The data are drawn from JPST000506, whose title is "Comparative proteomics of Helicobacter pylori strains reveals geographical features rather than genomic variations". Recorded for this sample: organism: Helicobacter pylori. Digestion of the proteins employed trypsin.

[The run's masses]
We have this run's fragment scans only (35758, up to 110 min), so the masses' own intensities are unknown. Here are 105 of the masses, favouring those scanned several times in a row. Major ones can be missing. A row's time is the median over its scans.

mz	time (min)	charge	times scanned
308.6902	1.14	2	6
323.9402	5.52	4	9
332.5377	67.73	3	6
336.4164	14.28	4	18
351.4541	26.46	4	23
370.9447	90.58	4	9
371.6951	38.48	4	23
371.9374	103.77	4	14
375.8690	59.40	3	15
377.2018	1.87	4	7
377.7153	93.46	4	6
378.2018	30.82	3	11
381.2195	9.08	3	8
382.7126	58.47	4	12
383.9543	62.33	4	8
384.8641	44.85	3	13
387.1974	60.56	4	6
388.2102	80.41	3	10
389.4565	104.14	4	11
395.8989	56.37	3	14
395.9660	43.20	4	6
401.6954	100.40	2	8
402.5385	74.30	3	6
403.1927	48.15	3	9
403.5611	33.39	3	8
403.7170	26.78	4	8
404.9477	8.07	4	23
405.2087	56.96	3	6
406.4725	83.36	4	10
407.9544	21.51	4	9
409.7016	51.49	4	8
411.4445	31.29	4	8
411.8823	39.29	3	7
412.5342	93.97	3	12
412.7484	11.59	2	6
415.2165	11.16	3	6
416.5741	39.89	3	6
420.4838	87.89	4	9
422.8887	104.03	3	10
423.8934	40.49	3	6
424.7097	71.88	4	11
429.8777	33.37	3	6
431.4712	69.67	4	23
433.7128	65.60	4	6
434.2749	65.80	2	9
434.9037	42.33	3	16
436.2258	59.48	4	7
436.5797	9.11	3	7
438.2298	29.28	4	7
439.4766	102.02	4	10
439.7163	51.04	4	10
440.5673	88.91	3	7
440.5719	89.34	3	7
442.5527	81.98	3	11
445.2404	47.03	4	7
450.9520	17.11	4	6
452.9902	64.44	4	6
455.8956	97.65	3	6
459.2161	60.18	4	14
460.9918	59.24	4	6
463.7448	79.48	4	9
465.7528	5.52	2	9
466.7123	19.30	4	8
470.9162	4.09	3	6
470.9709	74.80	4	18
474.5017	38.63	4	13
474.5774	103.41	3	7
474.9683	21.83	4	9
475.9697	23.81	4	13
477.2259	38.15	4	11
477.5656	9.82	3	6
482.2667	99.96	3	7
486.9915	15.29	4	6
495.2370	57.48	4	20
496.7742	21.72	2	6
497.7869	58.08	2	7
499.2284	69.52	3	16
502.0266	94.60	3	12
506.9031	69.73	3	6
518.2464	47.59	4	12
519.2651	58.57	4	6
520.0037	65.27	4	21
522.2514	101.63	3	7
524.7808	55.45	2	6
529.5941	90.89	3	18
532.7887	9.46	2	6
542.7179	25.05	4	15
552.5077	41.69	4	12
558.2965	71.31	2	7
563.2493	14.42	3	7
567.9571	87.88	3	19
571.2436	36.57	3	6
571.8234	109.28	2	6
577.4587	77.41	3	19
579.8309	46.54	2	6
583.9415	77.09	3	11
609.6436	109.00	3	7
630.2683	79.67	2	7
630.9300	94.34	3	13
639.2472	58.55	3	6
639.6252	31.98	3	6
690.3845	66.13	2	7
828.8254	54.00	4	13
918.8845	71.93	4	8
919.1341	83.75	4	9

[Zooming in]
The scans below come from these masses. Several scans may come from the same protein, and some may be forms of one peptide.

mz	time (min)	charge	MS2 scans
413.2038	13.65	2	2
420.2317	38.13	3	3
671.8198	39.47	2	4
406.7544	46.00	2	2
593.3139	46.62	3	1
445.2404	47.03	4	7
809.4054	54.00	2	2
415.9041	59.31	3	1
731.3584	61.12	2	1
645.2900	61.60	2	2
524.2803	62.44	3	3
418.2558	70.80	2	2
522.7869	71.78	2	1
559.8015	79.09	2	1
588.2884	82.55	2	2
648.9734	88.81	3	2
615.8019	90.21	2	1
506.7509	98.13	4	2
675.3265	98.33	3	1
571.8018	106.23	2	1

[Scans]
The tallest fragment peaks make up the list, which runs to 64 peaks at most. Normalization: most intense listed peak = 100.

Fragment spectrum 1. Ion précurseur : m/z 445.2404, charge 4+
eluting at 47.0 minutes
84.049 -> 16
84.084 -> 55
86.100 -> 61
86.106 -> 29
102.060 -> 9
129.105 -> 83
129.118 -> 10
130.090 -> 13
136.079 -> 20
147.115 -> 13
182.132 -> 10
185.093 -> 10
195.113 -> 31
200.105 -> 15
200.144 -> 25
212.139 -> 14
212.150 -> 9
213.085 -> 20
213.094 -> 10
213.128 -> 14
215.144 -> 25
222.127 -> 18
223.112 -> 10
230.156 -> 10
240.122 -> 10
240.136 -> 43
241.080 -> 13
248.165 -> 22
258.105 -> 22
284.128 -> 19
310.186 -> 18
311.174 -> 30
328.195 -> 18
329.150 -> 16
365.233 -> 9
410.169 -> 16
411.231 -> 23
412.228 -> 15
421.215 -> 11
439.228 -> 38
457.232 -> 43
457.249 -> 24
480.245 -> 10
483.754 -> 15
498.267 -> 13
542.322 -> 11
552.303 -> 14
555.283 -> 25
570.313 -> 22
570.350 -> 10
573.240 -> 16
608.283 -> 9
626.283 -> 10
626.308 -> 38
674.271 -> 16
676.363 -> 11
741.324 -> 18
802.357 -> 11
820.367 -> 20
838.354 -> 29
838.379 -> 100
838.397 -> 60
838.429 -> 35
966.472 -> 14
Likeliest peptide: KAQEILEKPDAGSYTK - confident, 99%
Identified fragments: 147.115 y1 | 248.165 y2 | 411.231 y3 | 498.267 y4 | 555.283 y5 | 626.308 y6 | 838.397 y8 | 966.472 y9 | 483.754 y9++ | 200.144 b2 | 328.195 b3 | 457.249 b4 | 570.313 b5 | 129.105 y1-H2O | 130.090 y1-NH3 | 230.156 y2-H2O | 480.245 y4-H2O | 182.132 b2-H2O | 310.186 b3-H2O | 311.174 b3-NH3 | 439.228 b4-H2O | 284.128 int. PDA | 329.150 int. AQE | 136.079 imm(Y)

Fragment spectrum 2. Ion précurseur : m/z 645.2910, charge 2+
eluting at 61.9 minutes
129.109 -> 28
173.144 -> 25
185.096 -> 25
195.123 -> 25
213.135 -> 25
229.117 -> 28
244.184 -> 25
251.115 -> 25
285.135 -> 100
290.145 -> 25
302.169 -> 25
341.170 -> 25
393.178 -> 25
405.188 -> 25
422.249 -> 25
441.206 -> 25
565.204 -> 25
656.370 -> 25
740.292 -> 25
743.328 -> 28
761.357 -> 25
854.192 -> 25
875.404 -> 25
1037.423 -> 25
Likeliest peptide: not identified

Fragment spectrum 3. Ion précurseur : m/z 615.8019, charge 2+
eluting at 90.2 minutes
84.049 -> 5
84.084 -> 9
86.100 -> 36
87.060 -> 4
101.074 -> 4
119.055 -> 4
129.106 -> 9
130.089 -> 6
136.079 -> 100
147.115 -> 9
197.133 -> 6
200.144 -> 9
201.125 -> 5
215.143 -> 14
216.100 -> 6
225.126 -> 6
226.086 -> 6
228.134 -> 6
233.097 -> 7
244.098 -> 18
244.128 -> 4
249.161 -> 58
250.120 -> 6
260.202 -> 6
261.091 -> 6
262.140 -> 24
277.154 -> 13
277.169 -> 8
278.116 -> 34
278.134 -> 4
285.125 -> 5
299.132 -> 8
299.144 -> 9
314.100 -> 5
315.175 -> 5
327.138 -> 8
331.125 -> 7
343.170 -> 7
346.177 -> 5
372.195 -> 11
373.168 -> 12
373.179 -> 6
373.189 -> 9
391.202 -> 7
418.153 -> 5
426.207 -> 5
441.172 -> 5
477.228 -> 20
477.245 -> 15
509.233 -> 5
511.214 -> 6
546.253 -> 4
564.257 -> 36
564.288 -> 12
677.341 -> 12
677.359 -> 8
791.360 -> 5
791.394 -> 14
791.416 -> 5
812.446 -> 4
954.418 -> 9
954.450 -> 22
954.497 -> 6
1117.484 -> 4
Likeliest peptide: LYYNLSSQDK - confident, 99%
Identified fragments: 147.115 y1 | 262.140 y2 | 477.228 y4 | 564.257 y5 | 677.341 y6 | 791.394 y7 | 954.450 y8 | 277.154 b2 | 244.128 y2-H2O | 372.195 y3-H2O | 373.168 y3-NH3 | 546.253 y5-H2O | 249.161 a2 | 331.125 int. SQD | 418.153 int. SSQD

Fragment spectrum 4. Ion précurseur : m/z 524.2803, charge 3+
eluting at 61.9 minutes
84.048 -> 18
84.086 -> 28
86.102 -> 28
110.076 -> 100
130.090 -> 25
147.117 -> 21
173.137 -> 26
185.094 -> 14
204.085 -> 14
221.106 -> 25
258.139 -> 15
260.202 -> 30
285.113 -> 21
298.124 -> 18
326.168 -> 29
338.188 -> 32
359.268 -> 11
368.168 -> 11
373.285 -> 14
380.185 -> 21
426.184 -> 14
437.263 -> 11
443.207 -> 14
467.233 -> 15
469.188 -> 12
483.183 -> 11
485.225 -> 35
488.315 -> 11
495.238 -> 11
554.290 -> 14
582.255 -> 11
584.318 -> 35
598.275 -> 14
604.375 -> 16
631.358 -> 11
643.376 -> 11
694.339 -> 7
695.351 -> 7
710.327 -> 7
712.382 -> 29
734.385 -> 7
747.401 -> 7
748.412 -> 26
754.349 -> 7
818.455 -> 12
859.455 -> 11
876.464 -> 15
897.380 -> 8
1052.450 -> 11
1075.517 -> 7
Likeliest peptide: SIHM(+15.99)PLQSGSSAVLK - confident, 99%
Identified fragments: 147.117 y1 | 260.202 y2 | 359.268 y3 | 604.375 y6 | 748.412 y8 | 876.464 y9 | 338.188 b3 | 485.225 b4 | 695.351 b6 | 130.090 y1-NH3 | 643.376 y7-H2O | 859.455 y9-NH3 | 631.358 b6-CH4SO | 598.275 b12-NH3++

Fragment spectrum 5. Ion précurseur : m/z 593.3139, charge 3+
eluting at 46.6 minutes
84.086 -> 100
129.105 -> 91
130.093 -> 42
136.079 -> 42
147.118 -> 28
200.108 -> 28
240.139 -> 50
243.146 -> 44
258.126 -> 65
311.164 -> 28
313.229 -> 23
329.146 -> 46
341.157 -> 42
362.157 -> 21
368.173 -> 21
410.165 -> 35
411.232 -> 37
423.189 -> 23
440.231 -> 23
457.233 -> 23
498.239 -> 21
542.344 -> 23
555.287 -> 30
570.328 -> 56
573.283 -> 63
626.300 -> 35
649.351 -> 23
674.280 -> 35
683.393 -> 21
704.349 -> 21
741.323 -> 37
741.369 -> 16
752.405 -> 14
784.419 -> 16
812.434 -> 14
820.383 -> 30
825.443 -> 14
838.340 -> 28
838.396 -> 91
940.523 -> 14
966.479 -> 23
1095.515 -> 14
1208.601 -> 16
Same neutral mass as scan 1, in a different charge state and at about the same time. Recurring here: scan 1's y3, y5, y8 and y9.
Likeliest peptide: KAQEILEKPDAGSYTK - probable, 90%
Identified fragments: 411.232 y3 | 555.287 y5 | 838.396 y8 | 966.479 y9 | 1095.515 y10 | 1208.601 y11 | 457.233 b4 | 570.328 b5 | 820.383 y8-H2O | 329.146 int. AQE

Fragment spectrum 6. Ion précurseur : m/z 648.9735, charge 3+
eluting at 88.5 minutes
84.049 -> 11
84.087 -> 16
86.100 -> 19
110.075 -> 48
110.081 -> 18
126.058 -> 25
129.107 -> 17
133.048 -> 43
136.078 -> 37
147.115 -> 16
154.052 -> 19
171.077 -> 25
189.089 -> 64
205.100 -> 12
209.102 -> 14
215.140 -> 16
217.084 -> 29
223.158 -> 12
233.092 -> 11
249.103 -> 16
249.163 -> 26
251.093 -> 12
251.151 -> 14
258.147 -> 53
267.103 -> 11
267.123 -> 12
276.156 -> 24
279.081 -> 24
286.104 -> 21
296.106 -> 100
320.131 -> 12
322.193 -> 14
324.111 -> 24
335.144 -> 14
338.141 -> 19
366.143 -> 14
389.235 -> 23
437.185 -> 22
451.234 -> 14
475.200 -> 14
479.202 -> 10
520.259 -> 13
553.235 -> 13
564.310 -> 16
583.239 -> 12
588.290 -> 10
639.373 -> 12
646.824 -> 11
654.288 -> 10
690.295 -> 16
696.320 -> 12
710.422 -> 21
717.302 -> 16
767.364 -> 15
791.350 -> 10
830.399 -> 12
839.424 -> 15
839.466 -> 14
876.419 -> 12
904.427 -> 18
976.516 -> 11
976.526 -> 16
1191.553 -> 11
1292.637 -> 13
Likeliest peptide: SEC(+57.02)YLTSQHEAHILEK - confident, 99%
Identified fragments: 147.115 y1 | 276.156 y2 | 389.235 y3 | 639.373 y5 | 710.422 y6 | 839.466 y7 | 976.516 y8 | 1292.637 y11 | 646.824 y11++ | 217.084 b2 | 258.147 y2-H2O | 189.089 a2 | 437.185 int. C(+57.02)YL | 136.078 imm(Y)

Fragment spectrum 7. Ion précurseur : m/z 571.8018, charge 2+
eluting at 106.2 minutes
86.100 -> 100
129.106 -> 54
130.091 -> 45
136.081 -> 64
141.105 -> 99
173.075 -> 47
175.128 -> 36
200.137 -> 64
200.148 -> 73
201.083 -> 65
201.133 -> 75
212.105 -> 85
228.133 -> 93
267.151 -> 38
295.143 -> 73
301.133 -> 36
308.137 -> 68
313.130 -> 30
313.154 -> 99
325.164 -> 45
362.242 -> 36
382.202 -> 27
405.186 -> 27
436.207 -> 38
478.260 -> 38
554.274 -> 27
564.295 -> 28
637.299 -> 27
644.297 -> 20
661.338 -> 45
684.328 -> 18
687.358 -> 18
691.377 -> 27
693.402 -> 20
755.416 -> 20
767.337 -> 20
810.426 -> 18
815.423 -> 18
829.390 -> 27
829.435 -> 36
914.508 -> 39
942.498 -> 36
Likeliest peptide: unassigned

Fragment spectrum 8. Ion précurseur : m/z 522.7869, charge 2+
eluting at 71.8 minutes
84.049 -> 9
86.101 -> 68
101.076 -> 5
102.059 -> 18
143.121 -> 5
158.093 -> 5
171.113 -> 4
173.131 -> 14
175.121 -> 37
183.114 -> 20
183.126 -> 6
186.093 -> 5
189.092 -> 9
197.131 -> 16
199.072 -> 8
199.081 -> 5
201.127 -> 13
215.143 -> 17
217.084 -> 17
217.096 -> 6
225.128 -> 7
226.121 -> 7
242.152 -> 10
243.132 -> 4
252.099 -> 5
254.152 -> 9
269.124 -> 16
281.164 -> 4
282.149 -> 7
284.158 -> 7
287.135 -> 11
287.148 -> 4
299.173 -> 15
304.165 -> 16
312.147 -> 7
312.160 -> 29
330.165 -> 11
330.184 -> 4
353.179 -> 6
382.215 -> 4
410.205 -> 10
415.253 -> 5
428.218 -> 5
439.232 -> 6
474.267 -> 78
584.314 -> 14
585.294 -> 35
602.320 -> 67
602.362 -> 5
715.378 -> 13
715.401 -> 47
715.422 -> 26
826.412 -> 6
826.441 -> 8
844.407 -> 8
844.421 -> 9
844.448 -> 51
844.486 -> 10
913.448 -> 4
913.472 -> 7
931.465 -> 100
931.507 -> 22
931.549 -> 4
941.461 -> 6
Likeliest peptide: LSEIQGIER - confident, 99%
Identified fragments: 175.121 y1 | 304.165 y2 | 474.267 y4 | 602.320 y5 | 715.401 y6 | 844.448 y7 | 201.127 b2 | 330.165 b3 | 158.093 y1-NH3 | 287.135 y2-NH3 | 584.314 y5-H2O | 585.294 y5-NH3 | 826.441 y7-H2O | 913.472 y8-H2O | 183.114 b2-H2O | 312.160 b3-H2O | 173.131 a2 | 171.113 int. GI | 243.132 int. EI | 299.173 int. IQG

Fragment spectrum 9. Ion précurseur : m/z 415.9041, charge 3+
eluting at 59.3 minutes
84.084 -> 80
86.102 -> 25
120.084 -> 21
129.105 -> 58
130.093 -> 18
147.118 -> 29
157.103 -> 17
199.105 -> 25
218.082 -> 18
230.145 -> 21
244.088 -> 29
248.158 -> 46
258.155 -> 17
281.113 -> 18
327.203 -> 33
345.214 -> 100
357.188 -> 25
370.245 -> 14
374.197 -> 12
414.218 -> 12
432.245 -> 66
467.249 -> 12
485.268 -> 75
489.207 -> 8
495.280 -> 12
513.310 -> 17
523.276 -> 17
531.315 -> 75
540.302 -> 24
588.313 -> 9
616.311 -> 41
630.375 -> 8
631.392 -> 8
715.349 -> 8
Likeliest peptide: KLGADMVVSPTK - confident, 99%
Identified fragments: 248.158 y2 | 345.214 y3 | 432.245 y4 | 531.315 y5 | 630.375 y6 | 370.245 b4 | 485.268 b5 | 616.311 b6 | 327.203 y3-H2O | 513.310 y5-H2O | 588.313 a6

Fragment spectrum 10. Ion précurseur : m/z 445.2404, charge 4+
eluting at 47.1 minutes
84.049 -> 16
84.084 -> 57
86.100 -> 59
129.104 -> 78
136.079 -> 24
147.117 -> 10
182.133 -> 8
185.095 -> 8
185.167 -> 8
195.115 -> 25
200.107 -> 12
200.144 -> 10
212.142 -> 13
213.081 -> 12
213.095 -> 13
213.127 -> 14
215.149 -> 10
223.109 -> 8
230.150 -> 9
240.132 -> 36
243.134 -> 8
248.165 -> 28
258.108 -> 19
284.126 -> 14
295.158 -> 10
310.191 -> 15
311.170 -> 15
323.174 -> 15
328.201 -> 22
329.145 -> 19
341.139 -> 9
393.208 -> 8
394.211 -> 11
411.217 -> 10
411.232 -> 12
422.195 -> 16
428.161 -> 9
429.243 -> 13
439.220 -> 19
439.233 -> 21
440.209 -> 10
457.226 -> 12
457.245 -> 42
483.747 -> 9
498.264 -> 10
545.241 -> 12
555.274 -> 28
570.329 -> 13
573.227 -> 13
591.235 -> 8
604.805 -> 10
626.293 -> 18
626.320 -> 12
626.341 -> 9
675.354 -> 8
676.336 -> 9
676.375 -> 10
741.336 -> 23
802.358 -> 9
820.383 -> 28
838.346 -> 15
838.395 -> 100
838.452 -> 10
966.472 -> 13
Same precursor as scan 1 and at about the same time. Recurring here: scan 1's b4, y2, y4, y5, y6, y8, y9 and y9++.
Likeliest peptide: KAQEILEKPDAGSYTK - confident, 99%
Identified fragments: 248.165 y2 | 411.217 y3 | 498.264 y4 | 555.274 y5 | 626.320 y6 | 741.336 y7 | 838.395 y8 | 966.472 y9 | 483.747 y9++ | 604.805 y11++ | 328.201 b3 | 457.245 b4 | 570.329 b5 | 230.150 y2-H2O | 393.208 y3-H2O | 820.383 y8-H2O | 310.191 b3-H2O | 311.170 b3-NH3 | 439.233 b4-H2O | 440.209 b4-NH3 | 675.354 b13-H2O++ | 429.243 a4 | 284.126 int. PDA | 329.145 int. AQE

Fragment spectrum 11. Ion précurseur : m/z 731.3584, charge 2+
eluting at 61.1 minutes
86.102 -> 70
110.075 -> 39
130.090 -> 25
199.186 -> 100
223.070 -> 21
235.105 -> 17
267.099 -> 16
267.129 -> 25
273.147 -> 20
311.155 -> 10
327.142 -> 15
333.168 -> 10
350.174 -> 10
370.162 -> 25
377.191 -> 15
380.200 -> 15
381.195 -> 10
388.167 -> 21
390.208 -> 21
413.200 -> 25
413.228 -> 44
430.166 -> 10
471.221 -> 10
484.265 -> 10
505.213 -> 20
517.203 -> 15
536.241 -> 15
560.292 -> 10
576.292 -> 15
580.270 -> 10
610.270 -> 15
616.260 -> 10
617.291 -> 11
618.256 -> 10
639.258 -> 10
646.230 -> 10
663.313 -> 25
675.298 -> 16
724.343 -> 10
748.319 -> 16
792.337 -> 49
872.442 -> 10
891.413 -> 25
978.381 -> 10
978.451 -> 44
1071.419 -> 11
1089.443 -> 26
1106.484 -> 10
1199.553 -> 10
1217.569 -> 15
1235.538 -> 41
Likeliest peptide: LLEQSVESYHEK - probable, 90%
Identified fragments: 663.313 y5 | 792.337 y6 | 891.413 y7 | 978.451 y8 | 1106.484 y9 | 1235.538 y10 | 484.265 b4 | 388.167 y6-NH3++

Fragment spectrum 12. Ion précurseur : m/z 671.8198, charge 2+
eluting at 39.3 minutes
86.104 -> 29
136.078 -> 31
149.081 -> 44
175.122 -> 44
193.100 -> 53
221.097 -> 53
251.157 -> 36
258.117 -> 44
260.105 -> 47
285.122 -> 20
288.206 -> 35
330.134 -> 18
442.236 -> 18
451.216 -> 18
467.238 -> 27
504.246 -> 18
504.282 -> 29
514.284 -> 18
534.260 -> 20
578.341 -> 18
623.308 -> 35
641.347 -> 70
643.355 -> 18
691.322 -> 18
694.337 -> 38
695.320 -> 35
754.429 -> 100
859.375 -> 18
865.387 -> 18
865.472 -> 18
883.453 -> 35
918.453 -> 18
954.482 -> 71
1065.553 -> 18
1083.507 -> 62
Likeliest peptide: MQEAEIHSEIR - confident, 99%
Identified fragments: 175.122 y1 | 288.206 y2 | 504.282 y4 | 641.347 y5 | 754.429 y6 | 883.453 y7 | 442.236 y7++ | 954.482 y8 | 260.105 b2 | 865.472 y7-H2O | 1065.553 y9-H2O | 330.134 int. EAE

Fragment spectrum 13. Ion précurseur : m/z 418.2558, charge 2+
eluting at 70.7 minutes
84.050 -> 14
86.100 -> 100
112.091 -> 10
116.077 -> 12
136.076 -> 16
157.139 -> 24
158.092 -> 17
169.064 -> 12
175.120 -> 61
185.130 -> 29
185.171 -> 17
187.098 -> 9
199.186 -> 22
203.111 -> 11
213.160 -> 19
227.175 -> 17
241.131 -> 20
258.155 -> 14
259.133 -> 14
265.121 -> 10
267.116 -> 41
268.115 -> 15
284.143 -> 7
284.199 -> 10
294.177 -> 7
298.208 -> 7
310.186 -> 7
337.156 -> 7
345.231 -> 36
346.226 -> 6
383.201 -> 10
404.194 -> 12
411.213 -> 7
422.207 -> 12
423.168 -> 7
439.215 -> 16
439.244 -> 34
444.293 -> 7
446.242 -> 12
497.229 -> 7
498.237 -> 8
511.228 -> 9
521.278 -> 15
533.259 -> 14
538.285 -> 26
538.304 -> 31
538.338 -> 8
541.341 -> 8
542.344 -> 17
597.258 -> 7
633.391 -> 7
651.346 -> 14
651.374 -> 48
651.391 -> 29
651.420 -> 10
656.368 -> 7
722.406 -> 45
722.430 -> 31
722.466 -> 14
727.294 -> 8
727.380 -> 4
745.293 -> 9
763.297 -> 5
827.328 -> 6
Likeliest peptide: IAIVYTR - probable, 85%
Identified fragments: 175.120 y1 | 538.304 y4 | 651.374 y5 | 722.430 y6 | 185.130 b2 | 298.208 b3 | 158.092 y1-NH3 | 258.155 y2-H2O | 422.207 y3-NH3 | 521.278 y4-NH3 | 542.344 b5-H2O | 284.199 int. AIV | 136.076 imm(Y)

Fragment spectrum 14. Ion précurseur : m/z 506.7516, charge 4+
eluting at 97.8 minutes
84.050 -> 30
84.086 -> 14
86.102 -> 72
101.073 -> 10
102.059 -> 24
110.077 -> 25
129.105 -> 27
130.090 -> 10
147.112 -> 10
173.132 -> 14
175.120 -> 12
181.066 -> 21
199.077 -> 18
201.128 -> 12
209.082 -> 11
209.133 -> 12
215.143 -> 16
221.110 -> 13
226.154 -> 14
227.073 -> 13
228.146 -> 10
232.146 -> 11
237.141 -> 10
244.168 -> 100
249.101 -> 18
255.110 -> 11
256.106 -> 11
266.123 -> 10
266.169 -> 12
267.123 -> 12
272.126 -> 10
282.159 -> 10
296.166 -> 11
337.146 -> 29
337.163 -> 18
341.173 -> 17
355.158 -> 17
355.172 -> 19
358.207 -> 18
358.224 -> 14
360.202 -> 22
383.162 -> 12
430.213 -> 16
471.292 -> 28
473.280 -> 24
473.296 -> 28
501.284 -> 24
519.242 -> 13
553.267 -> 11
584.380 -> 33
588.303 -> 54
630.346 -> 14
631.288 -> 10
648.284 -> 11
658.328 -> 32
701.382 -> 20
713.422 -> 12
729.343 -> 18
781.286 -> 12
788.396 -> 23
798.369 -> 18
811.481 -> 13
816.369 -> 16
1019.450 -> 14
Likeliest peptide: EDGVQHKEDC(+57.02)LEIINPK - probable, 90%
Identified fragments: 147.112 y1 | 244.168 y2 | 358.207 y3 | 471.292 y4 | 584.380 y5 | 713.422 y6 | 226.154 y2-H2O | 383.162 b4-H2O | 648.284 b6-H2O

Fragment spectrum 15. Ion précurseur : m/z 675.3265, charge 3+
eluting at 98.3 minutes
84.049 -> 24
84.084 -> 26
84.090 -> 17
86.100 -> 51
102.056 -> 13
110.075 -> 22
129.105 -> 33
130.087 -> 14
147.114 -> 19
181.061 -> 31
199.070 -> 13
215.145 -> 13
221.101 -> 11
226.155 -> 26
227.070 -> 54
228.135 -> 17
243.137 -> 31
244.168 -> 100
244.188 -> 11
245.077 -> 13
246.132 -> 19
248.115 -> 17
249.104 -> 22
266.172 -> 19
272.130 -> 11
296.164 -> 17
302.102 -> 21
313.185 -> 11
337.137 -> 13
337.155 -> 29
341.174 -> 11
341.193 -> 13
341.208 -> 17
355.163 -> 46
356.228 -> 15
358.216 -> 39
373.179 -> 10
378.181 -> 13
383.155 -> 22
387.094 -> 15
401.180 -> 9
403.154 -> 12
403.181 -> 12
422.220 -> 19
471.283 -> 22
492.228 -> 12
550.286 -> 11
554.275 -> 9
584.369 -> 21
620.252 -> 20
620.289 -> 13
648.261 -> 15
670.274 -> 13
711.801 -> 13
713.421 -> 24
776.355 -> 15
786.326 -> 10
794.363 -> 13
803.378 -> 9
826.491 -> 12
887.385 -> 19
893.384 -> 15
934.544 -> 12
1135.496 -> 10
The same neutral mass as scan 14, at another charge. Recurring here: that scan's y1, y2, y4, y5 and y6.
Likeliest peptide: EDGVQHKEDC(+57.02)LEIINPK - confident, 99%
Identified fragments: 147.114 y1 | 244.168 y2 | 471.283 y4 | 584.369 y5 | 713.421 y6 | 826.491 y7 | 245.077 b2 | 302.102 b3 | 130.087 y1-NH3 | 226.155 y2-H2O | 227.070 b2-H2O | 383.155 b4-H2O | 648.261 b6-H2O | 776.355 b7-H2O | 711.801 b12-H2O++ | 102.056 a1

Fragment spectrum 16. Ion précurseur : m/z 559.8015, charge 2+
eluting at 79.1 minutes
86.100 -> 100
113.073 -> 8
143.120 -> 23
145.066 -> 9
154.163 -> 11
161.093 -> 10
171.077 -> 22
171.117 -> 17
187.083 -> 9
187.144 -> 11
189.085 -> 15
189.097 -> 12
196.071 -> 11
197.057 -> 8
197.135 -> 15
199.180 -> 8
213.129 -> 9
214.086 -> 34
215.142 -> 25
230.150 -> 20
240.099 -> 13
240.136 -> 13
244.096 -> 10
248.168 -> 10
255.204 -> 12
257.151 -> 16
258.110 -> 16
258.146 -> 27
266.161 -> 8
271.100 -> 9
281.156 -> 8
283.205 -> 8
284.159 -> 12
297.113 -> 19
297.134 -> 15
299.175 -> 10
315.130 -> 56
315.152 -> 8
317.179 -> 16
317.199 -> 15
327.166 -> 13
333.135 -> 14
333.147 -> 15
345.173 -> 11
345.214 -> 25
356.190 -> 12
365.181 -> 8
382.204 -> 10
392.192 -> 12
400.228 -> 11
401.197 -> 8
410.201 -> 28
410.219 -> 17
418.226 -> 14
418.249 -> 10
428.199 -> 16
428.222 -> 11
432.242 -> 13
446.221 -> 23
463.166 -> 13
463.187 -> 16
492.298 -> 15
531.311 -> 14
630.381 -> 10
Likeliest peptide: LGADMVVSPTK picked at isotope +1 - likely, 70%
Identified fragments: 345.214 y3 | 432.242 y4 | 531.311 y5 | 266.161 y5++ | 630.381 y6 | 230.150 y2-H2O | 257.151 y5-H2O++ | 143.120 a2

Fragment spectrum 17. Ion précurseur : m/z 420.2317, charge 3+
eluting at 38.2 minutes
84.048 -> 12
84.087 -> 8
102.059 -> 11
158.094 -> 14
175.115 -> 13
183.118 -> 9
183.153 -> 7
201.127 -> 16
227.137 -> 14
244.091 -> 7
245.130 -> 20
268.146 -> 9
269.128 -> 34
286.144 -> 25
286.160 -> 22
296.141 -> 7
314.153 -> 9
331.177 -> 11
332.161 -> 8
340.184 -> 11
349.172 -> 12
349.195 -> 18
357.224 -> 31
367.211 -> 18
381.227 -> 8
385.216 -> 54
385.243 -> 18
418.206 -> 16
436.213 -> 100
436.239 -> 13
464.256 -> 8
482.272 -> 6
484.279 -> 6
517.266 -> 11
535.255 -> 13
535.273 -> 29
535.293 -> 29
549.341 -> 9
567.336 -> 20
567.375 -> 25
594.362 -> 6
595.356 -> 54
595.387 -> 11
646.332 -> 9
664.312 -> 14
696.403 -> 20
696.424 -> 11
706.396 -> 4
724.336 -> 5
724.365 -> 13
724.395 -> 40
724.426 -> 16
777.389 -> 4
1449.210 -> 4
Likeliest peptide: ERVPLEVSSSR - confident, 99%
Identified fragments: 436.213 y4 | 535.293 y5 | 268.146 y5++ | 385.216 b3 | 482.272 b4 | 595.356 b5 | 724.395 b6 | 158.094 y1-NH3 | 331.177 y3-H2O | 332.161 y3-NH3 | 418.206 y4-H2O | 517.266 y5-H2O | 269.128 b2-NH3 | 367.211 b3-H2O | 464.256 b4-H2O | 706.396 b6-H2O | 357.224 a3 | 696.403 a6 | 340.184 int. PLE

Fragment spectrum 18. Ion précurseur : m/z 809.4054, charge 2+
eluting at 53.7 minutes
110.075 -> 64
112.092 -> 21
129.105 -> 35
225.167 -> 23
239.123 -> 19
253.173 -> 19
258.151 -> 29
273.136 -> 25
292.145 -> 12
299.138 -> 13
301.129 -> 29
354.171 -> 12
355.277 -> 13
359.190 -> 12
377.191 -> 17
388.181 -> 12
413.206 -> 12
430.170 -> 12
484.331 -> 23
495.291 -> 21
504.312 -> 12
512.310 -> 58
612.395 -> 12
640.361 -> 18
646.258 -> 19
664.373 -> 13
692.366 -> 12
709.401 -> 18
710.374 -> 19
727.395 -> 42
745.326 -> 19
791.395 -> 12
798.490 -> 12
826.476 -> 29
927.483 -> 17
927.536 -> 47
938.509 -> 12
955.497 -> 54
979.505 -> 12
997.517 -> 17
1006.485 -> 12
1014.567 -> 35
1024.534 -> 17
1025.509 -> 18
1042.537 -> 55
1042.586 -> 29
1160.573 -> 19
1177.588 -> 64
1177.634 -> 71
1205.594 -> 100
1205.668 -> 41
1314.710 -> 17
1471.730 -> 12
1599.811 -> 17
Likeliest peptide: RLLEQSVESYHEK - probable, 90%
Identified fragments: 413.206 y3 | 512.310 b4 | 640.361 b5 | 727.395 b6 | 826.476 b7 | 955.497 b8 | 1042.537 b9 | 1205.594 b10 | 495.291 b4-NH3 | 709.401 b6-H2O | 710.374 b6-NH3 | 1024.534 b9-H2O | 1025.509 b9-NH3 | 355.277 a3

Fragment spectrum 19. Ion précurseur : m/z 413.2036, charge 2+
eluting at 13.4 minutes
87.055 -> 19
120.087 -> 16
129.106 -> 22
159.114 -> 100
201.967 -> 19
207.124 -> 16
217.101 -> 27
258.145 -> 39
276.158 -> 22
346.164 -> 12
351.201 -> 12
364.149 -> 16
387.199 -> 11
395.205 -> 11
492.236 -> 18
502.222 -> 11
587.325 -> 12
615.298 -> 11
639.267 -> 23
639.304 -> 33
Likeliest peptide: SVFSEEK - likely, 70%
Identified fragments: 276.158 y2 | 492.236 y4 | 639.304 y5 | 258.145 y2-H2O | 159.114 a2 | 364.149 int. FSE

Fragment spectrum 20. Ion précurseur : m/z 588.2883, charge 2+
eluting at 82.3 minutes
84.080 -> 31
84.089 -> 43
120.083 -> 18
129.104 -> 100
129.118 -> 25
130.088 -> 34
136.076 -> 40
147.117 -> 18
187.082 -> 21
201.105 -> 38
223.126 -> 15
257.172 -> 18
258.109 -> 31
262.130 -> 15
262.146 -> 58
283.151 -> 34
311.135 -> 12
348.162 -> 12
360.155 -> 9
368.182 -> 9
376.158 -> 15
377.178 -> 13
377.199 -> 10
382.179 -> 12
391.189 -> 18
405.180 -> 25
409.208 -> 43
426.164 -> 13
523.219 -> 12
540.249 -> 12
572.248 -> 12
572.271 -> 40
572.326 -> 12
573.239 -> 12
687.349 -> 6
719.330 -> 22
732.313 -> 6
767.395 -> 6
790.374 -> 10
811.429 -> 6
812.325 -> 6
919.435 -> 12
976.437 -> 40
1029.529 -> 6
Likeliest peptide: AKGEAFYFDK - confident, 99%
Identified fragments: 409.208 y3 | 572.271 y4 | 719.330 y5 | 790.374 y6 | 976.437 y8 | 130.088 y1-NH3 | 258.109 int. GEA | 426.164 int. YFD | 84.080 imm(K-NH3) | 120.083 imm(F) | 136.076 imm(Y)

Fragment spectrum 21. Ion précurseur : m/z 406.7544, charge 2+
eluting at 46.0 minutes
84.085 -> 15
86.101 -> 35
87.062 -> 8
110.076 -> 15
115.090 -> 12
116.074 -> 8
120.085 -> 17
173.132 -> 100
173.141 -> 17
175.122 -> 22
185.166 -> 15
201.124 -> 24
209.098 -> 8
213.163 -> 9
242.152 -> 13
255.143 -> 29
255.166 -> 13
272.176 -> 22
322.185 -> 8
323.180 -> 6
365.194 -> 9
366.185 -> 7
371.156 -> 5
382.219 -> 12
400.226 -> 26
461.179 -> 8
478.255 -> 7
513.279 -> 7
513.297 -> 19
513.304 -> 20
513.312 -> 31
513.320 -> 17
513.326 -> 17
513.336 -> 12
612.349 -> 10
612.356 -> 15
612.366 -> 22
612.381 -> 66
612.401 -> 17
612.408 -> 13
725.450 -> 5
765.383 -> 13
Likeliest peptide: SLVIQPR - confident, 99%
Identified fragments: 175.122 y1 | 272.176 y2 | 400.226 y3 | 513.312 y4 | 612.381 y5 | 201.124 b2 | 255.143 y2-NH3 | 382.219 y3-H2O | 173.132 a2 | 242.152 int. IQ

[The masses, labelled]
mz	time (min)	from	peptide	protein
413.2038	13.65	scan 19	SVFSEEK (uncertain)	fbp, if the peptide is right
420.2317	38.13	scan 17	ERVPLEVSSSR	miaB
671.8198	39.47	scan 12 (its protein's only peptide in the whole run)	MQEAEIHSEIR	Uncharacterized protein (A0A496J811) (rests on one peptide)
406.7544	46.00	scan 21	SLVIQPR	Potassium transporter TrkA (A0A7K1NZ18)
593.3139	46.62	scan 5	KAQEILEKPDAGSYTK	fbp
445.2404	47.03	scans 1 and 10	KAQEILEKPDAGSYTK	fbp
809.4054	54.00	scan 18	RLLEQSVESYHEK	fbp
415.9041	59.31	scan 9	KLGADMVVSPTK	kch
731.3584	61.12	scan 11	LLEQSVESYHEK	fbp
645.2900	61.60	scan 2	not assigned	-
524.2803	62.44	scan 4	SIHM(+15.99)PLQSGSSAVLK	miaB
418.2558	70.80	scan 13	IAIVYTR	Metalloendopeptidase like protein (A0A377IRH3)
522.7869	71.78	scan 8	LSEIQGIER	miaB
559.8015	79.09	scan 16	LGADMVVSPTK picked at isotope +1 (uncertain)	kch, if the peptide is right
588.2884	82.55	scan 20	AKGEAFYFDK	fbp
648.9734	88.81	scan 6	SEC(+57.02)YLTSQHEAHILEK	fbp
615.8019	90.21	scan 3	LYYNLSSQDK	Metalloendopeptidase like protein (A0A377IRH3)
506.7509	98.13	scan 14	EDGVQHKEDC(+57.02)LEIINPK	def
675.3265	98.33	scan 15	EDGVQHKEDC(+57.02)LEIINPK	def
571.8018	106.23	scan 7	not assigned	-

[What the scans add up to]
- Scans 1, 5, 6, 10, 11, 18 and 20: 5 peptides of Fructose-1,6-bisphosphatase class 1 (fbp, A0A0L0Q431). These scans cover residues 27-42, 243-252 and 257-285 of its 290 residues. Scan 19 may belong here too.
- Scans 3 and 13: 2 peptides of Metalloendopeptidase like protein (NCTC13338_01021, A0A377IRH3). These scans cover residues 67-76 and 180-186 of its 619 residues.
- Scans 4, 8 and 17: 3 peptides of tRNA-2-methylthio-N(6)-dimethylallyladenosine synthase (miaB, P56131). These scans cover residues 217-225, 253-267 and 343-353 of its 437 residues.